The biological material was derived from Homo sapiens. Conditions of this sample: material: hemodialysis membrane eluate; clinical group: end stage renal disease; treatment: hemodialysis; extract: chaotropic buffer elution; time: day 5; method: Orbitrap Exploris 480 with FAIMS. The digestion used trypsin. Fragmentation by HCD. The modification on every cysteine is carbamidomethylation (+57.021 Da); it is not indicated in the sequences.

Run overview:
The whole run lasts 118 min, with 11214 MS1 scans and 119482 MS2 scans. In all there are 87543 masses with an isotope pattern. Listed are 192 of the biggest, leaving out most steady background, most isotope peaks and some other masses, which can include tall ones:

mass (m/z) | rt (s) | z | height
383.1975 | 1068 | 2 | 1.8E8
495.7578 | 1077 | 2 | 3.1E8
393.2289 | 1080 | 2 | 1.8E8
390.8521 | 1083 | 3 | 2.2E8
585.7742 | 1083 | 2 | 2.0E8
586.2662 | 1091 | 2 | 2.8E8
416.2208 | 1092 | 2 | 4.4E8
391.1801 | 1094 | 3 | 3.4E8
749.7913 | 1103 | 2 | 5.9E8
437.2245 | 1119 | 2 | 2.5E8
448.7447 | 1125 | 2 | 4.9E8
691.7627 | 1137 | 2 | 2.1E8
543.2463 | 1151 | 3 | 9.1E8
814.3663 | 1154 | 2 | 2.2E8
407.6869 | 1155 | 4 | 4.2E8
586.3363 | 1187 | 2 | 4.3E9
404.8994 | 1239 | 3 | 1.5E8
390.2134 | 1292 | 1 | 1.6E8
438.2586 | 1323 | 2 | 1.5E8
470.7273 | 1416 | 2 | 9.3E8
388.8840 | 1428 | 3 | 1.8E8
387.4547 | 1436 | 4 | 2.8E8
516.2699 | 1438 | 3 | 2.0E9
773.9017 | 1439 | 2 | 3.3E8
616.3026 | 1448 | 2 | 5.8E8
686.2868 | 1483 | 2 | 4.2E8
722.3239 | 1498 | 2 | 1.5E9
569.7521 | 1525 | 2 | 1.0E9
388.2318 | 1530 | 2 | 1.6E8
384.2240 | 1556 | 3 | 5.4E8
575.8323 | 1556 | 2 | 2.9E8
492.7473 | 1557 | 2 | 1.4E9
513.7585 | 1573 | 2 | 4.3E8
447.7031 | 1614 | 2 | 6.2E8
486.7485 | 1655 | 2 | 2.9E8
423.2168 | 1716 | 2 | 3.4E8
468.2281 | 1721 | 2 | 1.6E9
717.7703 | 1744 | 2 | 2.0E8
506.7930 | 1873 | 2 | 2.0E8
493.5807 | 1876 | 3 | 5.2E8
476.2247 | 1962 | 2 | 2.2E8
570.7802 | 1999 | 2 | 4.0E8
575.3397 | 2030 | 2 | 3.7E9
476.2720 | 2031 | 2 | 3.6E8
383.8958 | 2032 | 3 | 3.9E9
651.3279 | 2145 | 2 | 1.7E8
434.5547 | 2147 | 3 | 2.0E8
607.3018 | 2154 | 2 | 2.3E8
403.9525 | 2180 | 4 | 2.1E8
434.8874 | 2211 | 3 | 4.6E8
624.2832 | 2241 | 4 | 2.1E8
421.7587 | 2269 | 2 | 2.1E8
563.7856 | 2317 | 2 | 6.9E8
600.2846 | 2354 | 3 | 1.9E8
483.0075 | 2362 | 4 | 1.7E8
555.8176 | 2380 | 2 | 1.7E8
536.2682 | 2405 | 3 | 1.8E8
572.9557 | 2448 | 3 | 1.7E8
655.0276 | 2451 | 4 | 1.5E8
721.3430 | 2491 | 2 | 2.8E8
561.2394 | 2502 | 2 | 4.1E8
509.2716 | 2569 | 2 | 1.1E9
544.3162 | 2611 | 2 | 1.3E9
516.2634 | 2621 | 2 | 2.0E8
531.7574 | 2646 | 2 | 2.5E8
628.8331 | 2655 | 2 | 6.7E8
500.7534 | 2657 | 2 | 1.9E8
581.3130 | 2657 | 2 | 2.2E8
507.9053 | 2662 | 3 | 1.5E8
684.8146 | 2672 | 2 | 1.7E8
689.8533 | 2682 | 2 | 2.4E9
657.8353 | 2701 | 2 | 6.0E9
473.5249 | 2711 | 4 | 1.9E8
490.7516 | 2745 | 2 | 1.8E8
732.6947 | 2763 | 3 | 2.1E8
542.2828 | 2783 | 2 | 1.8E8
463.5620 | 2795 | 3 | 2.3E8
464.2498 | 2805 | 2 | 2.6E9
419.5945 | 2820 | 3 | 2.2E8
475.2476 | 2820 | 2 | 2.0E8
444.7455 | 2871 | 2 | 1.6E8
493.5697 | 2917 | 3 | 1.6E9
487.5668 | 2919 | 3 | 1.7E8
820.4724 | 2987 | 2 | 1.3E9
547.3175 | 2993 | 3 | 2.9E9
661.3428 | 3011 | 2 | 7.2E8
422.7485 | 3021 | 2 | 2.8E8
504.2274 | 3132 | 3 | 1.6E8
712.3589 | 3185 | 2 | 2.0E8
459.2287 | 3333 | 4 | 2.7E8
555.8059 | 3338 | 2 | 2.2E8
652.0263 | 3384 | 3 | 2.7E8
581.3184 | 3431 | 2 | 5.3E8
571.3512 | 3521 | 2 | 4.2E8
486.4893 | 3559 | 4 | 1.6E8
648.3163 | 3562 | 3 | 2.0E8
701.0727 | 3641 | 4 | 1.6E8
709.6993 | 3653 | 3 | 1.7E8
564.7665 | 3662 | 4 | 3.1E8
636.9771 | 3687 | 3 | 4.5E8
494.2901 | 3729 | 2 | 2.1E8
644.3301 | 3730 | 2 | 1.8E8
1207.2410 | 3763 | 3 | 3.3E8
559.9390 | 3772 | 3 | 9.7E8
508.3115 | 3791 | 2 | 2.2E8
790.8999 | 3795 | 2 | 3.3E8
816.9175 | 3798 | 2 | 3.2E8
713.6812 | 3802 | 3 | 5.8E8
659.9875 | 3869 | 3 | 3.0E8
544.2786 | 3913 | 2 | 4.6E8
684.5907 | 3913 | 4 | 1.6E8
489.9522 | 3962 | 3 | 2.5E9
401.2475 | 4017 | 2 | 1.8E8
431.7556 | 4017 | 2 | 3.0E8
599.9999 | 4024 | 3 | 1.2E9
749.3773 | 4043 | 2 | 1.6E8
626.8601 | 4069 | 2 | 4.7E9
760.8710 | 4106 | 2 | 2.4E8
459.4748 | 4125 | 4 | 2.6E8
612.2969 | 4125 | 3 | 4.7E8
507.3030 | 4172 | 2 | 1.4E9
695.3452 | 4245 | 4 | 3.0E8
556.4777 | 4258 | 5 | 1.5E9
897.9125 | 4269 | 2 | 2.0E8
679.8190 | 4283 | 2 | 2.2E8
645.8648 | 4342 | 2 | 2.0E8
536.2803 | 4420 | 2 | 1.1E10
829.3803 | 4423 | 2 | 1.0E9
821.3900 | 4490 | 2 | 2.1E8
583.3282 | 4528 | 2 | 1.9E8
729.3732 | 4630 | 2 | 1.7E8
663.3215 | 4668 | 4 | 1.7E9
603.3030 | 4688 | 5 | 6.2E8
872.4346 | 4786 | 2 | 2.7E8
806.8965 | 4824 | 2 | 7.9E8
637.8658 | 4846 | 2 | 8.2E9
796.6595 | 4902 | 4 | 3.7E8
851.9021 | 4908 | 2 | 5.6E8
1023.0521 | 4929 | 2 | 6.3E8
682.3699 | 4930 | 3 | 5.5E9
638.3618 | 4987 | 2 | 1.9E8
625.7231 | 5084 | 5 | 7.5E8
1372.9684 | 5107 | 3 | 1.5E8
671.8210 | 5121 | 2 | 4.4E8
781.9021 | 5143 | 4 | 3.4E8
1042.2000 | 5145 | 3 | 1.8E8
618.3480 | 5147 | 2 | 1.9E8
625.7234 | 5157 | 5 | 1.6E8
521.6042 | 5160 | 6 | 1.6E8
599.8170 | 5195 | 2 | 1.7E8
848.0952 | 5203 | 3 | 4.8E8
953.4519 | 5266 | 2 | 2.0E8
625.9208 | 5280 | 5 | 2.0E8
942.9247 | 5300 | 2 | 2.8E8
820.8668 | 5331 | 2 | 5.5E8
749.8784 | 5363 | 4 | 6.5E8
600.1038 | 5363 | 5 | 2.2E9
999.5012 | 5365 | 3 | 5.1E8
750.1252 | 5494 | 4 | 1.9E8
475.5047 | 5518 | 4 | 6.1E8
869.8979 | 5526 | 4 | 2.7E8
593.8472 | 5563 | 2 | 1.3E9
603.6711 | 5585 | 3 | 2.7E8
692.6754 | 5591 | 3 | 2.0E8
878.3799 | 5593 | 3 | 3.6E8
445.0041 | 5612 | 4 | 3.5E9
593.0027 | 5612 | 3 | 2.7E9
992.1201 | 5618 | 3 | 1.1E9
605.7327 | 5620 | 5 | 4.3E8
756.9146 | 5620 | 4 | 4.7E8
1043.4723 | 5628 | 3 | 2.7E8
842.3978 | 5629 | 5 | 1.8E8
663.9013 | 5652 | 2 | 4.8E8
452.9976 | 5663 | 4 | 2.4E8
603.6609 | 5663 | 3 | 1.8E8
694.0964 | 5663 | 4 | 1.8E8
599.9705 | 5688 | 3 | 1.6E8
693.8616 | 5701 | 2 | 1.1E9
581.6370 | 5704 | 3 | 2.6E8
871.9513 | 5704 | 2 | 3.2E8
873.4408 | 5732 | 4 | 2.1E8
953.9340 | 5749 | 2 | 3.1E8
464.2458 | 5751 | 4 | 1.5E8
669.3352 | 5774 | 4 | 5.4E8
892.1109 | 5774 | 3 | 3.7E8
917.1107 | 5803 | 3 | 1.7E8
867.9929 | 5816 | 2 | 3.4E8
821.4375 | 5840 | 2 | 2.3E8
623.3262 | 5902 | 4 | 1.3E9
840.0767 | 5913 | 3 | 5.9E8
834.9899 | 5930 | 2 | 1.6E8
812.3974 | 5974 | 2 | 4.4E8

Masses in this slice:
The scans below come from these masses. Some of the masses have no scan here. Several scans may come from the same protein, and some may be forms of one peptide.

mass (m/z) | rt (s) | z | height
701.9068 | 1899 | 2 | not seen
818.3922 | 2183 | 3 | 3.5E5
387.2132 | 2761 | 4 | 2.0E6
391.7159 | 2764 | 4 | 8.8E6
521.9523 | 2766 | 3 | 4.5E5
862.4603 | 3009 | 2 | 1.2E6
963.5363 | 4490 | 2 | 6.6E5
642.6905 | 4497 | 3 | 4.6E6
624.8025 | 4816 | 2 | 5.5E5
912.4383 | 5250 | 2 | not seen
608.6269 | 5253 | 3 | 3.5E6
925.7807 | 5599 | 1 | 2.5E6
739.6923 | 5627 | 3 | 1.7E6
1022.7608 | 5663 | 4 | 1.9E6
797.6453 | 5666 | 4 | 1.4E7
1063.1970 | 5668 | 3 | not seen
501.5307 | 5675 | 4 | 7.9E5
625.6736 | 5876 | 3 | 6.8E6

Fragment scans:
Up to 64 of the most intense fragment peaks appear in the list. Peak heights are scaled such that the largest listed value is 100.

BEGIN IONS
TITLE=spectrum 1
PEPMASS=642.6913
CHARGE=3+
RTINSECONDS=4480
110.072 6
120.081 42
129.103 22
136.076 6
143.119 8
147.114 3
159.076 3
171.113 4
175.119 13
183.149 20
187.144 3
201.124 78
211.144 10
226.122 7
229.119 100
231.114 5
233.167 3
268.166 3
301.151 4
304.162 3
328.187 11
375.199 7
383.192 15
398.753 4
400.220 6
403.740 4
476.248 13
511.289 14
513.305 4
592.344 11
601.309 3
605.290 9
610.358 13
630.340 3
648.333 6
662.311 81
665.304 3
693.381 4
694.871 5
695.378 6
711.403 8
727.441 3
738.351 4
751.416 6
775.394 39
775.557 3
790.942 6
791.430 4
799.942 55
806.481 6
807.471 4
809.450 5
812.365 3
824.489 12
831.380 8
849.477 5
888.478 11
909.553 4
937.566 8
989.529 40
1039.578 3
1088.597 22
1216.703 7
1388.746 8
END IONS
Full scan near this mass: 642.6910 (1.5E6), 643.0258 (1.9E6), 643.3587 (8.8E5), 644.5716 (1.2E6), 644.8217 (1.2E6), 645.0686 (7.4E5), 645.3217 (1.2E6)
Suggested sequence: DLVPLGDKVTILGETAER [99%]
Source protein: Spectrin alpha chain, erythrocytic 1 (SPTA1, P02549)
Fragment matches:
143.119,int. LG-28
171.113,int. LG
175.119,y1
183.149,int. PL-28
201.124,a2
211.144,int. PL
229.119,b2
268.166,int. PLG
301.151,int. GDK
304.162,y2
328.187,b3
375.199,y3
383.192,int. PLGD
400.220,int. GDKV
476.248,y4
511.289,int. PLGDK
605.290,y5
610.358,int. PLGDKV
662.311,y6
694.871,y13^2
695.378,y13^2 13C
751.416,y14^2
775.394,y7
790.942,y15-18^2
791.430,y15-17^2
799.942,y15^2
849.477,y16^2
888.478,y8
989.529,y9
1088.597,y10
1388.746,y13

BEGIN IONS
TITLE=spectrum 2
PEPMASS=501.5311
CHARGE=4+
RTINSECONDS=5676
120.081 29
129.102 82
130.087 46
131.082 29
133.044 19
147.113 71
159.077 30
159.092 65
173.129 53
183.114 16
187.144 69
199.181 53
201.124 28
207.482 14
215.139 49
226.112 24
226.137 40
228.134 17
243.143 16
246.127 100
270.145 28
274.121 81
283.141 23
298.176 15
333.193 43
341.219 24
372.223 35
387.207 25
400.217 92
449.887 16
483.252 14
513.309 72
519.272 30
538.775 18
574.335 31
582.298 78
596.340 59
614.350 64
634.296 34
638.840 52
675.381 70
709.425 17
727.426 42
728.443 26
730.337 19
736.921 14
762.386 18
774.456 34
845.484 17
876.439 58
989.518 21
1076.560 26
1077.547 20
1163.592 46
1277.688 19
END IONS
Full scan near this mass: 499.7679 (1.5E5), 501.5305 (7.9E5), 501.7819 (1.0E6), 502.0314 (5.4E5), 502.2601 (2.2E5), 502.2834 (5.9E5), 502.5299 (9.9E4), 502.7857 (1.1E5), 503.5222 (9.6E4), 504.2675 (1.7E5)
Suggested sequence: KGDVLTLLSSINKDWWK [99%]
Source protein: Spectrin alpha chain, erythrocytic 1 (SPTA1, P02549)
Fragment matches:
129.102,y1-18
130.087,y1-17
147.113,y1
159.092,Imm-W
173.129,int. LS-28
183.114,int. LS-18
187.144,int. LT-28
201.124,int. LS
215.139,int. LT
228.134,int. IN
243.143,int. NK
283.141,b3-18
333.193,y2
372.223,a4
400.217,b4
513.309,b5
519.272,y3
538.775,y8^2
582.298,y9^2
596.340,b6-18
614.350,b6
634.296,y4
638.840,y10^2
709.425,b7-18
727.426,b7
762.386,y5
876.439,y6
989.518,y7
1076.560,y8
1163.592,y9

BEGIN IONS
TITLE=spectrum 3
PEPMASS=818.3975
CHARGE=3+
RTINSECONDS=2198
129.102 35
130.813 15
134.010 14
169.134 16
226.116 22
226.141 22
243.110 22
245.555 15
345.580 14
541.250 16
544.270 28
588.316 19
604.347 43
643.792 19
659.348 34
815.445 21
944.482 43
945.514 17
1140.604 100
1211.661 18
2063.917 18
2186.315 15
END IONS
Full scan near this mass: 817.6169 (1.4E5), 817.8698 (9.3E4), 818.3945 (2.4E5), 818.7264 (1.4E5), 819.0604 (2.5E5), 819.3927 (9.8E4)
Suggested sequence: NQANACQQQQAAPVEGVAGEQRV [90%]
Source protein: Spectrin alpha chain, erythrocytic 1 (SPTA1, P02549)
Fragment matches:
243.110,b2
588.316,y5
659.348,y6
815.445,y8
944.482,y9
1140.604,y11
1211.661,y12

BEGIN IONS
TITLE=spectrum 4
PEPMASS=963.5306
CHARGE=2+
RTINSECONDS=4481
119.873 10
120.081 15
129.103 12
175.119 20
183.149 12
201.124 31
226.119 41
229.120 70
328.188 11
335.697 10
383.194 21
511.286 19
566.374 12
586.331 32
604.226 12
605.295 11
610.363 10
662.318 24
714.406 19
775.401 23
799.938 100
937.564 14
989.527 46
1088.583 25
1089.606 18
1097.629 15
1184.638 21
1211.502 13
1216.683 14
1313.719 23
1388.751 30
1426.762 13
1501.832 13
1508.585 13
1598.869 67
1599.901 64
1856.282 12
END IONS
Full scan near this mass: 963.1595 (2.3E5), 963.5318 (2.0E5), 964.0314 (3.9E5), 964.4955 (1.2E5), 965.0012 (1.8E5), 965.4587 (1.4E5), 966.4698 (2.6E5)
The same neutral mass as scan 1, at another charge and at about the same time. Shared peaks include scan 1's y1, y5, y6, y7, y9, y10, y13 and y15^2.
Suggested sequence: DLVPLGDKVTILGETAER [99%]
Source protein: Spectrin alpha chain, erythrocytic 1 (SPTA1, P02549)
Fragment matches:
175.119,y1
201.124,a2
229.120,b2
328.188,b3
383.194,int. PLGD
511.286,b10-17^2
605.295,y5
662.318,y6
775.401,y7
799.938,y15^2
989.527,y9
1088.583,y10
1216.683,y11
1313.719,y12-18
1388.751,y13
1501.832,y14
1598.869,y15

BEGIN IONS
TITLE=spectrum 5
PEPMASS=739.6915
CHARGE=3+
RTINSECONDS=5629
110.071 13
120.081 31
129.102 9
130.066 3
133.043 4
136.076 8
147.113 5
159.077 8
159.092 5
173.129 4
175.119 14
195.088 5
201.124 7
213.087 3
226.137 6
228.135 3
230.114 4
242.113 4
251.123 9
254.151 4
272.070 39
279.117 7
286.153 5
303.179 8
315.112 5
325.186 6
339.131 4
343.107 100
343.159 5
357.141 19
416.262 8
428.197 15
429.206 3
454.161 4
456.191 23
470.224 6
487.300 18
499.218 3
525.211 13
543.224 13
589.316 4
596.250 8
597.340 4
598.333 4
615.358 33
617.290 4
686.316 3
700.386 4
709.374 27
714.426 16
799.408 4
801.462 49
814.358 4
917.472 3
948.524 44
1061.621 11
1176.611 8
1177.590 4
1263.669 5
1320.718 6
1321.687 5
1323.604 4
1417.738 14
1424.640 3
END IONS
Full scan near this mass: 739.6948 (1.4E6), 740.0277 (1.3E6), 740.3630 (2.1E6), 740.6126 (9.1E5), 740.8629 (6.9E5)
Suggested sequence: CQ[Ammonia-loss]ALSAADPGSDLFSVQALQR [75%]
Source protein: Spectrin alpha chain, erythrocytic 1 (SPTA1, P02549), if the peptide is right
Fragment matches:
120.081,Imm-F
133.043,a1
159.077,int. SA
173.129,int. LS-28
175.119,y1
201.124,int. LS
213.087,int. DP
228.135,int. VQ
230.114,int. SAA
242.113,int. PGS
272.070,b2
286.153,y2-17
303.179,y2
315.112,a3
343.107,b3
357.141,int. DPGS
416.262,y3
428.197,a4
456.191,b4
470.224,int. PGSDL
487.300,y4
525.211,b5-18
543.224,b5
596.250,b6-18
598.333,y5-17
615.358,y5
617.290,int. PGSDLF
709.374,y13^2
714.426,y6
801.462,y7
948.524,y8
1061.621,y9
1263.669,y11
1417.738,y13

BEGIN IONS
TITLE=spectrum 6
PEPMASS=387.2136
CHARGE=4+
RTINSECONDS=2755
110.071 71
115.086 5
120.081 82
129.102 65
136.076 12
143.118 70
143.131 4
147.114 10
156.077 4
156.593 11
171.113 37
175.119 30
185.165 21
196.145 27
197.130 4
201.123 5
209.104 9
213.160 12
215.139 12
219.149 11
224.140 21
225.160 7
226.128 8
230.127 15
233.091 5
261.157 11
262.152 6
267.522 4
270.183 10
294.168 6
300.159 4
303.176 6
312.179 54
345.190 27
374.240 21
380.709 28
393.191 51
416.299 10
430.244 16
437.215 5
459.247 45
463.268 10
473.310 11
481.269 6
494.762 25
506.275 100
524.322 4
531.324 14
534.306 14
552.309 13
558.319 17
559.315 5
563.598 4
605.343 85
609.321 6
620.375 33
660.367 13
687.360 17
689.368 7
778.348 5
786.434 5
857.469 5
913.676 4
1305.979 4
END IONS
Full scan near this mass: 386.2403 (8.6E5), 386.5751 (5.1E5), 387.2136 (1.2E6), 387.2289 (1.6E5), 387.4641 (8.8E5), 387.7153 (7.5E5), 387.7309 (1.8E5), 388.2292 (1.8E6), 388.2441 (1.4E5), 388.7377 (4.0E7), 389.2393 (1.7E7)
Suggested sequence: QLLGS[Dehydrated]AHAVEVFHR [80%]
Source protein: Spectrin alpha chain, erythrocytic 1 (SPTA1, P02549), if the peptide is right
Fragment matches:
110.071,Imm-H
120.081,Imm-F
143.118,int. LG-28
156.593,y2^2
171.113,int. LG
175.119,y1
209.104,int. AH
224.140,b2-18
230.127,y3^2
294.168,y2-18
312.179,y2
345.190,b7^2
380.709,b8^2
430.244,b9^2
437.215,int. HAVE
459.247,y3
463.268,b5-18
494.762,b10^2
524.322,a6
534.306,b6-18
552.309,b6
558.319,y4
609.321,b12-17^2
687.360,y5
689.368,b7
786.434,y6
857.469,y7

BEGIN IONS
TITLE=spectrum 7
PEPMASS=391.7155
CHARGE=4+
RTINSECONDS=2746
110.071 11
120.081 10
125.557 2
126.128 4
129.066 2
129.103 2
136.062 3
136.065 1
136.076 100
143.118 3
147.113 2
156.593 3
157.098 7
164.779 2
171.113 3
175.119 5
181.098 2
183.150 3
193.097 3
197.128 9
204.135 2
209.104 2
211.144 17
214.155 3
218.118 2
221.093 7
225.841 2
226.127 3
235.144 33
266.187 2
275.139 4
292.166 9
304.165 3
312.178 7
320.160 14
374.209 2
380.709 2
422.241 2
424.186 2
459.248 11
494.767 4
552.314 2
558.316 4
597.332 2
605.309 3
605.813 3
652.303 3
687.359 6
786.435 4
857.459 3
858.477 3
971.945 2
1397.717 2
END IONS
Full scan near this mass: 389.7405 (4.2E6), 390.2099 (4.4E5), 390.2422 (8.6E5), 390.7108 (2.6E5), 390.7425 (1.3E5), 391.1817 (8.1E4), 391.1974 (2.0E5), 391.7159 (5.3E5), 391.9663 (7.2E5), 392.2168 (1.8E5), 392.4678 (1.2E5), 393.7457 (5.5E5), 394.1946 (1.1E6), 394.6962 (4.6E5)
Suggested sequence: QLLGSAHAVEVFHR [99%]
Source protein: Spectrin alpha chain, erythrocytic 1 (SPTA1, P02549)
Fragment matches:
110.071,Imm-H
120.081,Imm-F
156.593,y2^2
175.119,y1
214.155,a2
312.178,y2
380.709,b8-18^2
459.248,y3
494.767,b10-18^2
552.314,b6-18
558.316,y4
605.309,y11^2
605.813,y11^2 13C
687.359,y5
786.435,y6
857.459,y7

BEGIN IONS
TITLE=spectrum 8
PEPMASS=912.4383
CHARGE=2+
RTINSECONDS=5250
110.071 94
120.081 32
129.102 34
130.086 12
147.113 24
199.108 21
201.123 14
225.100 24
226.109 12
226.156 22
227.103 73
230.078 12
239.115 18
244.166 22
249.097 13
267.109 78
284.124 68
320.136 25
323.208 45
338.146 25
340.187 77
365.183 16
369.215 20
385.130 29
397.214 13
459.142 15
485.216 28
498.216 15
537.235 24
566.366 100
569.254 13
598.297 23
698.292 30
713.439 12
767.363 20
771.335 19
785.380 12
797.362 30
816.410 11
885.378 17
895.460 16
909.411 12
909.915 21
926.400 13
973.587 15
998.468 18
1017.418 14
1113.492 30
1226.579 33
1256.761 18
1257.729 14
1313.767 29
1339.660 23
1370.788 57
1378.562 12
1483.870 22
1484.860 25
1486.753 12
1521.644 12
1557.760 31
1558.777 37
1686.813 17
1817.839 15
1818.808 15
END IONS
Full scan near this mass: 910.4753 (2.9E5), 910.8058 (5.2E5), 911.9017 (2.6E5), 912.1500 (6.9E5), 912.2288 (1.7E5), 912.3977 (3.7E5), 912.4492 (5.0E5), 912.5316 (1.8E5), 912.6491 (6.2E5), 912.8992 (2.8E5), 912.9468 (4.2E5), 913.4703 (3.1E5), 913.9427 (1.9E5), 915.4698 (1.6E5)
Suggested sequence: HEAFLLDLNSFGDSMK [99%]
Source protein: Spectrin alpha chain, erythrocytic 1 (SPTA1, P02549)
Fragment matches:
110.071,Imm-H
120.081,Imm-F
129.102,y1-18
130.086,y1-17
147.113,y1
239.115,a2
249.097,b2-18
267.109,b2
320.136,b3-18
338.146,b3
365.183,y3
485.216,b4
537.235,y5
598.297,b5
771.335,y7
885.378,y8
998.468,y9
1113.492,y10
1226.579,y11
1339.660,y12
1557.760,y14
1686.813,y15

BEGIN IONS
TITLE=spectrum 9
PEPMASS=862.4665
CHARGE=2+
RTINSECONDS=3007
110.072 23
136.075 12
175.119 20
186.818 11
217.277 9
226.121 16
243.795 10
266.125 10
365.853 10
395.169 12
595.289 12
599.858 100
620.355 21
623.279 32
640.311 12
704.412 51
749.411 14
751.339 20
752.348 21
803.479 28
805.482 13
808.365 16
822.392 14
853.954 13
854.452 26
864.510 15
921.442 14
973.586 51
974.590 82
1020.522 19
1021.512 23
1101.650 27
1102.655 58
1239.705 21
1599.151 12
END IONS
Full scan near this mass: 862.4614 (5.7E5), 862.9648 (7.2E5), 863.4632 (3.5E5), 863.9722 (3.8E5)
Suggested sequence: VEAADHQGIVPAVYVR [90%]
Source protein: Spectrin alpha chain, erythrocytic 1 (SPTA1, P02549)
Fragment matches:
110.072,Imm-H
136.075,Imm-Y
175.119,y1
395.169,int. AADH
595.289,a6
623.279,b6
704.412,y6
751.339,b7
803.479,y7
808.365,b8
853.954,prec-17^2
854.452,prec-17^2 13C
921.442,b9
973.586,y9
1020.522,b10
1101.650,y10

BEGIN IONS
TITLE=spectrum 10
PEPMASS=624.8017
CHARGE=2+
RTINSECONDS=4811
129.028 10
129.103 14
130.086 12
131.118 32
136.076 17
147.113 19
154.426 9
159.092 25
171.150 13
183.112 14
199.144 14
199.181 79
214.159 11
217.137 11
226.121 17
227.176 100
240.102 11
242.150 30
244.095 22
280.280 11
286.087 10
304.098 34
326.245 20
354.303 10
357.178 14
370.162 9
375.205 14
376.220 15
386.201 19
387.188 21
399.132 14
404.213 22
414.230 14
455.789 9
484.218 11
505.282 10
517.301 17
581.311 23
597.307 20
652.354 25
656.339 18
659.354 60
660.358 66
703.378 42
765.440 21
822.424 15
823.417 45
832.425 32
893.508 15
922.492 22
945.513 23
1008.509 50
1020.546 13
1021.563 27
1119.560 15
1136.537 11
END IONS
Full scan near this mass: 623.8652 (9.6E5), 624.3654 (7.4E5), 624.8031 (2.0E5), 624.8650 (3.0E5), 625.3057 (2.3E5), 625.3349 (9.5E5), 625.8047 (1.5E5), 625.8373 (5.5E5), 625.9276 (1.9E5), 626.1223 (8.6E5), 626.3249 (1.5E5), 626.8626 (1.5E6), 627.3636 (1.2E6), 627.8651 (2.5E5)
Suggested sequence: GDMLEWIQEK [99%]
Source protein: Spectrin alpha chain, erythrocytic 1 (SPTA1, P02549)
Fragment matches:
129.103,y1-18
130.086,y1-17
147.113,y1
159.092,Imm-W
286.087,b3-18
304.098,b3
386.201,y3-18
387.188,y3-17
404.213,y3
517.301,y4
703.378,y5
832.425,y6
945.513,y7

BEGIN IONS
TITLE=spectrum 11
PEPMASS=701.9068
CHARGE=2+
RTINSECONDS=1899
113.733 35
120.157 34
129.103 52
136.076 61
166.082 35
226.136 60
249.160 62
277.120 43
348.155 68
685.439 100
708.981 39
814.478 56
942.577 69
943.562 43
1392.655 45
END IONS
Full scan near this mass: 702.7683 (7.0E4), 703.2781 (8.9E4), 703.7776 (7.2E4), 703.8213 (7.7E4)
Suggested sequence: FEALKEPLATRK [90%]
Source protein: Spectrin alpha chain, erythrocytic 1 (SPTA1, P02549)
Fragment matches:
129.103,y1-18
277.120,b2
348.155,b3
685.439,y6
814.478,y7
942.577,y8

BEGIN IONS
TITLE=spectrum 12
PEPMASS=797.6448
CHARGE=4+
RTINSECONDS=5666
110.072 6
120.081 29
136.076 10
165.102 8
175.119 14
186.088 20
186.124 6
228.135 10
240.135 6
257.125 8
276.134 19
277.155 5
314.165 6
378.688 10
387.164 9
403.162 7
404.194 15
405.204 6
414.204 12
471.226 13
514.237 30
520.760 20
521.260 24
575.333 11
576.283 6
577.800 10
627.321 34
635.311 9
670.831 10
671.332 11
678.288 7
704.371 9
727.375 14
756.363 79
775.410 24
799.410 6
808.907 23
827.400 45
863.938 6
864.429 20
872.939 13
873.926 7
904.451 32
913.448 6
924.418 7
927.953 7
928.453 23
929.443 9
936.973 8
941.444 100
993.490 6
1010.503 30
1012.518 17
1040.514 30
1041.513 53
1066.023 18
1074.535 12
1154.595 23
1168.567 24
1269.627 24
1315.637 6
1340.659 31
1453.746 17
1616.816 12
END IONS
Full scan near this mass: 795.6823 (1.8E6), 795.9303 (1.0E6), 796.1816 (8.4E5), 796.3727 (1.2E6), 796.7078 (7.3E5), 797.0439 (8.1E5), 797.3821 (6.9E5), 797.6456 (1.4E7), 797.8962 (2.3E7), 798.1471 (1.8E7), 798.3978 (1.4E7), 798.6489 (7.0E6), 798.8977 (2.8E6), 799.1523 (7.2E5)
Suggested sequence: RQNDLEANVQFQQYLADLHEAETWIR [99%]
Source protein: Spectrin alpha chain, erythrocytic 1 (SPTA1, P02549)
Fragment matches:
110.072,Imm-H
120.081,Imm-F
136.076,Imm-Y
175.119,y1
186.088,int. AN
228.135,int. VQ
257.125,int. QQ
276.134,int. QF
277.155,int. YL
314.165,b5^2
378.688,b6^2
404.194,int. QFQ
405.204,b7-18^2
414.204,b7^2
471.226,b8^2
514.237,b4
520.760,b9^2
521.260,y8^2
575.333,y4
576.283,b10-17^2
577.800,y9^2
627.321,b5
635.311,y10^2
670.831,y11^2
671.332,y11^2 13C
704.371,y5
727.375,y12^2
756.363,b6
775.410,y6
799.410,a7
808.907,y13^2
827.400,b7
863.938,y14-18^2
864.429,y14-17^2
872.939,y14^2
904.451,y7
913.448,a8
924.418,b8-17
927.953,y15-18^2
928.453,y15-17^2
936.973,y15^2
941.444,b8
1010.503,y16^2
1012.518,a9
1040.514,b9
1041.513,y8
1066.023,y17-17^2
1074.535,y17^2
1154.595,y9
1168.567,b10
1269.627,y10
1315.637,b11
1340.659,y11
1453.746,y12
1616.816,y13

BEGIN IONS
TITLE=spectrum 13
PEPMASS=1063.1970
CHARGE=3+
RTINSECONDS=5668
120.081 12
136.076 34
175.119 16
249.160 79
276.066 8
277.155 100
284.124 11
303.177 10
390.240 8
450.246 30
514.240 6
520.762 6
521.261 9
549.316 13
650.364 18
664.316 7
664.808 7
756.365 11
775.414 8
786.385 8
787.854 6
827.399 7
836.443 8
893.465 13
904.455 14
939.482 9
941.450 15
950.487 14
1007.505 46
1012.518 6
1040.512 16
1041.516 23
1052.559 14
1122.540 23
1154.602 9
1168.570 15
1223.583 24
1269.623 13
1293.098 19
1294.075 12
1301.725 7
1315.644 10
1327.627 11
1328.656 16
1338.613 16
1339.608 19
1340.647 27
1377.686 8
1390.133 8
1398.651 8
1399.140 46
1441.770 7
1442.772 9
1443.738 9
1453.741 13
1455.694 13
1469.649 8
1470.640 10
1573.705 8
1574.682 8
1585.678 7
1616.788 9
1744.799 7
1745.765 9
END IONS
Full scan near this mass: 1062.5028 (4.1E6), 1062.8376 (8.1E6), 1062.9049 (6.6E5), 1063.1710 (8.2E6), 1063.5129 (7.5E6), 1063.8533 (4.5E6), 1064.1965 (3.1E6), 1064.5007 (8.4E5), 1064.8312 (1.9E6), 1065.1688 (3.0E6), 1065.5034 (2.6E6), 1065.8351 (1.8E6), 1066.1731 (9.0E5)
Same neutral mass as scan 12, in a different charge state and at about the same time. The peaks in common include scan 12's y7, y8, y8^2, y9, y10, y11, y12 and y13.
Suggested sequence: RQNDLEANVQFQQYLADLHEAETWIR [99%]
Source protein: Spectrin alpha chain, erythrocytic 1 (SPTA1, P02549)
Fragment matches:
120.081,Imm-F
136.076,Imm-Y
175.119,y1
514.240,b4
520.762,b9^2
521.261,y8^2
756.365,b6
775.414,y6
786.385,b13^2
827.399,b7
904.455,y7
941.450,b8
1012.518,a9
1040.512,b9
1041.516,y8
1154.602,y9
1168.570,b10
1269.623,y10
1315.644,b11
1328.656,y22-18^2
1340.647,y11
1453.741,y12
1616.788,y13

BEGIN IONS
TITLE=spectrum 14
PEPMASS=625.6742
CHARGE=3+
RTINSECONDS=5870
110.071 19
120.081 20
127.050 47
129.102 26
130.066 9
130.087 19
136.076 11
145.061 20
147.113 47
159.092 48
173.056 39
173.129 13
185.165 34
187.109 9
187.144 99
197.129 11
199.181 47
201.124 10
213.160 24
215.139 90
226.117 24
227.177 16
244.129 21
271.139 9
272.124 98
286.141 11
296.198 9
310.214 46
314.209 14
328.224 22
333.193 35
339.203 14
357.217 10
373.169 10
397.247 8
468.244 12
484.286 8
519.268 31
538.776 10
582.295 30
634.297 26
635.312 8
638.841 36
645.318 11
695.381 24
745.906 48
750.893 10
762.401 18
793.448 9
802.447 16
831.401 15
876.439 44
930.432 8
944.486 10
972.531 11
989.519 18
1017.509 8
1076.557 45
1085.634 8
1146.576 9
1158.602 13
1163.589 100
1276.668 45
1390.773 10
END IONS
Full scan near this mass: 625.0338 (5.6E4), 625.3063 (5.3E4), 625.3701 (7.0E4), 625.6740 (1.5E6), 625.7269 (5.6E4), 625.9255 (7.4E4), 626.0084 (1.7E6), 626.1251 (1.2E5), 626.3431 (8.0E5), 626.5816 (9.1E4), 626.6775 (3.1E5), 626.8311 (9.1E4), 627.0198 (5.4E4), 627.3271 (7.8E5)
Compared with scan 2, the neutral mass is about 128.09 Da lighter. Shared peaks include scan 2's y5, y6, y7, y8, y8^2, y9, y9^2 and y10^2. Moved by the same mass: scan 2's b4 to 272.124 (b3 here).
Suggested sequence: GDVLTLLSSINKDWWK [99%]
Source protein: Spectrin alpha chain, erythrocytic 1 (SPTA1, P02549)
Fragment matches:
129.102,y1-18
130.087,y1-17
145.061,a2
147.113,y1
159.092,Imm-W
173.056,b2
173.129,int. LS-28
185.165,int. VL-28
187.144,int. LT-28
197.129,int. LT-18
199.181,int. LL-28
201.124,int. LS
213.160,int. VL
215.139,int. LT
227.177,int. LL
244.129,a3
272.124,b3
296.198,int. VLT-18
310.214,int. LTL-18
314.209,int. VLT
328.224,int. LTL
333.193,y2
373.169,int. WW
468.244,b5-18
519.268,y3
538.776,y8^2
582.295,y9^2
634.297,y4
638.841,y10^2
695.381,y11^2
745.906,y12^2
762.401,y5
793.448,y13-18^2
802.447,y13^2
876.439,y6
989.519,y7
1076.557,y8
1146.576,y9-17
1163.589,y9
1276.668,y10

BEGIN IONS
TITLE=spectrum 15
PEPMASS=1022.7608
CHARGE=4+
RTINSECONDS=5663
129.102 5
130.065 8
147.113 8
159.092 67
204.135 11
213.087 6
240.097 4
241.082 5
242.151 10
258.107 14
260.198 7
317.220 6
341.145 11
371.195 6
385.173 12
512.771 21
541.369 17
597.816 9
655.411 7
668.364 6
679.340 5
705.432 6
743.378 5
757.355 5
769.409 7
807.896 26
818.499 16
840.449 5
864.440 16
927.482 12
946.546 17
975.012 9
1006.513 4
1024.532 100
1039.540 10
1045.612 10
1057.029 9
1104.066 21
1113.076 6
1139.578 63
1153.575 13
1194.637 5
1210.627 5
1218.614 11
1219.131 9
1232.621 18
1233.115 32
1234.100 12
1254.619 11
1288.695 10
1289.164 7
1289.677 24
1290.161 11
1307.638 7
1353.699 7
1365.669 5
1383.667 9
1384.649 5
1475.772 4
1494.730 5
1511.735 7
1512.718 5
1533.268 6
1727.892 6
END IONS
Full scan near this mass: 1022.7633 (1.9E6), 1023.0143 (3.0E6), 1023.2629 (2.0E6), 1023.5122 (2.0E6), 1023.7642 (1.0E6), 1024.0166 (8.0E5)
Suggested sequence: LLDLLHLQLICRDTEDEEAWIQETEPSATSTYLGK [99%]
Source protein: Spectrin alpha chain, erythrocytic 1 (SPTA1, P02549)
Fragment matches:
129.102,y1-18
147.113,y1
159.092,Imm-W
204.135,y2
242.151,int. LQ
317.220,y3
371.195,int. IQE
385.173,int. EPSA
512.771,y10^2
668.364,y6
705.432,b6
769.409,y7
840.449,y8
927.482,y9
975.012,b16^2
1006.513,y10-18
1024.532,y10
1039.540,b17^2
1104.066,b18^2
1139.578,b19^2
1153.575,y11
1232.621,b20^2
1233.115,b20^2 13C
1254.619,y12
1289.164,b21^2
1365.669,y13-18
1383.667,y13
1511.735,y14

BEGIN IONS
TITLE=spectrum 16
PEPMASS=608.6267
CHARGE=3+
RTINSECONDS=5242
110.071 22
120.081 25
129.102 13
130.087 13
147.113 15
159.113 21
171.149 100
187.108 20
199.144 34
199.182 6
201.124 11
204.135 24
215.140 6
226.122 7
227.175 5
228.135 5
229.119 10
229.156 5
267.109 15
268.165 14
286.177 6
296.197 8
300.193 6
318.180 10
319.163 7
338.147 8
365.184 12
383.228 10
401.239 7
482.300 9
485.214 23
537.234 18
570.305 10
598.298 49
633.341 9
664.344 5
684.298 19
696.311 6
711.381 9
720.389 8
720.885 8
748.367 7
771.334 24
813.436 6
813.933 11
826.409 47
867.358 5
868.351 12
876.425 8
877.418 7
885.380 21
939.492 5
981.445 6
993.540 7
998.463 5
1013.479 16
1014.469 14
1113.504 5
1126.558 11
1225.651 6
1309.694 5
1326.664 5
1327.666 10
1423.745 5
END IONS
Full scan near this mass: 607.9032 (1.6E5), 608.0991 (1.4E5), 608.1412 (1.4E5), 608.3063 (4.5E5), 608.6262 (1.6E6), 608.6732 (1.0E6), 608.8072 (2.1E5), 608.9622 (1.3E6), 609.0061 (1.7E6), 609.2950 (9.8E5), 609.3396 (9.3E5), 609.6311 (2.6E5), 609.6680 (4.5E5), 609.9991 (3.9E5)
Same neutral mass as scan 8, at another charge and at about the same time. Shared peaks include that scan's b4, b5, y1, y3, y5, y7, y8 and y9.
Suggested sequence: HEAFLLDLNSFGDSMK [99%]
Source protein: Spectrin alpha chain, erythrocytic 1 (SPTA1, P02549)
Fragment matches:
110.071,Imm-H
120.081,Imm-F
129.102,y1-18
130.087,y1-17
147.113,y1
199.182,int. LL-28
201.124,int. LD-28
227.175,int. LL
228.135,int. LN
229.119,int. LD
267.109,b2
338.147,b3
365.184,y3
485.214,b4
537.234,y5
570.305,a5
598.298,b5
684.298,y6
711.381,b6
771.334,y7
826.409,b7
867.358,y8-18
868.351,y8-17
885.380,y8
939.492,b8
981.445,y9-17
998.463,y9

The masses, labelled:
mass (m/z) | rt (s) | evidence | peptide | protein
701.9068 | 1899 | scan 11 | FEALKEPLATRK | SPTA1
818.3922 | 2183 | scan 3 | NQANACQQQQAAPVEGVAGEQRV | SPTA1
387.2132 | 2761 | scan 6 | QLLGS[Dehydrated]AHAVEVFHR (uncertain) | SPTA1, if the peptide is right
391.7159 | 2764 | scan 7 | QLLGSAHAVEVFHR | SPTA1
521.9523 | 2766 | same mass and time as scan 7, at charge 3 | QLLGSAHAVEVFHR | SPTA1
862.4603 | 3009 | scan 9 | VEAADHQGIVPAVYVR | SPTA1
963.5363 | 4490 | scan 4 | DLVPLGDKVTILGETAER | SPTA1
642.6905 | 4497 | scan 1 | DLVPLGDKVTILGETAER | SPTA1
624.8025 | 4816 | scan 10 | GDMLEWIQEK | SPTA1
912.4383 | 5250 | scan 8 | HEAFLLDLNSFGDSMK | SPTA1
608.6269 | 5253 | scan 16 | HEAFLLDLNSFGDSMK | SPTA1
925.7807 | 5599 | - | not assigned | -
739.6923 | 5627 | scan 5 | CQ[Ammonia-loss]ALSAADPGSDLFSVQALQR (uncertain) | SPTA1, if the peptide is right
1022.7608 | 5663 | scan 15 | LLDLLHLQLICRDTEDEEAWIQETEPSATSTYLGK | SPTA1
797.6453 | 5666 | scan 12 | RQNDLEANVQFQQYLADLHEAETWIR | SPTA1
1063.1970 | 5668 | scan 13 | RQNDLEANVQFQQYLADLHEAETWIR | SPTA1
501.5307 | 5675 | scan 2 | KGDVLTLLSSINKDWWK | SPTA1
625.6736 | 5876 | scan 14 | GDVLTLLSSINKDWWK | SPTA1

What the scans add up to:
- Scans 1, 2, 3, 4, 7, 8, 9, 10, 11, 12, 13, 14, 15 and 16: 11 peptides of Spectrin alpha chain, erythrocytic 1 (SPTA1, P02549). These scans cover residues 775-786, 789-823, 891-916, 941-956, 960-982, 1000-1032, 1092-1101, 1177-1190 and 1231-1248 of its 2419 residues. Scans 5 and 6 may belong here too.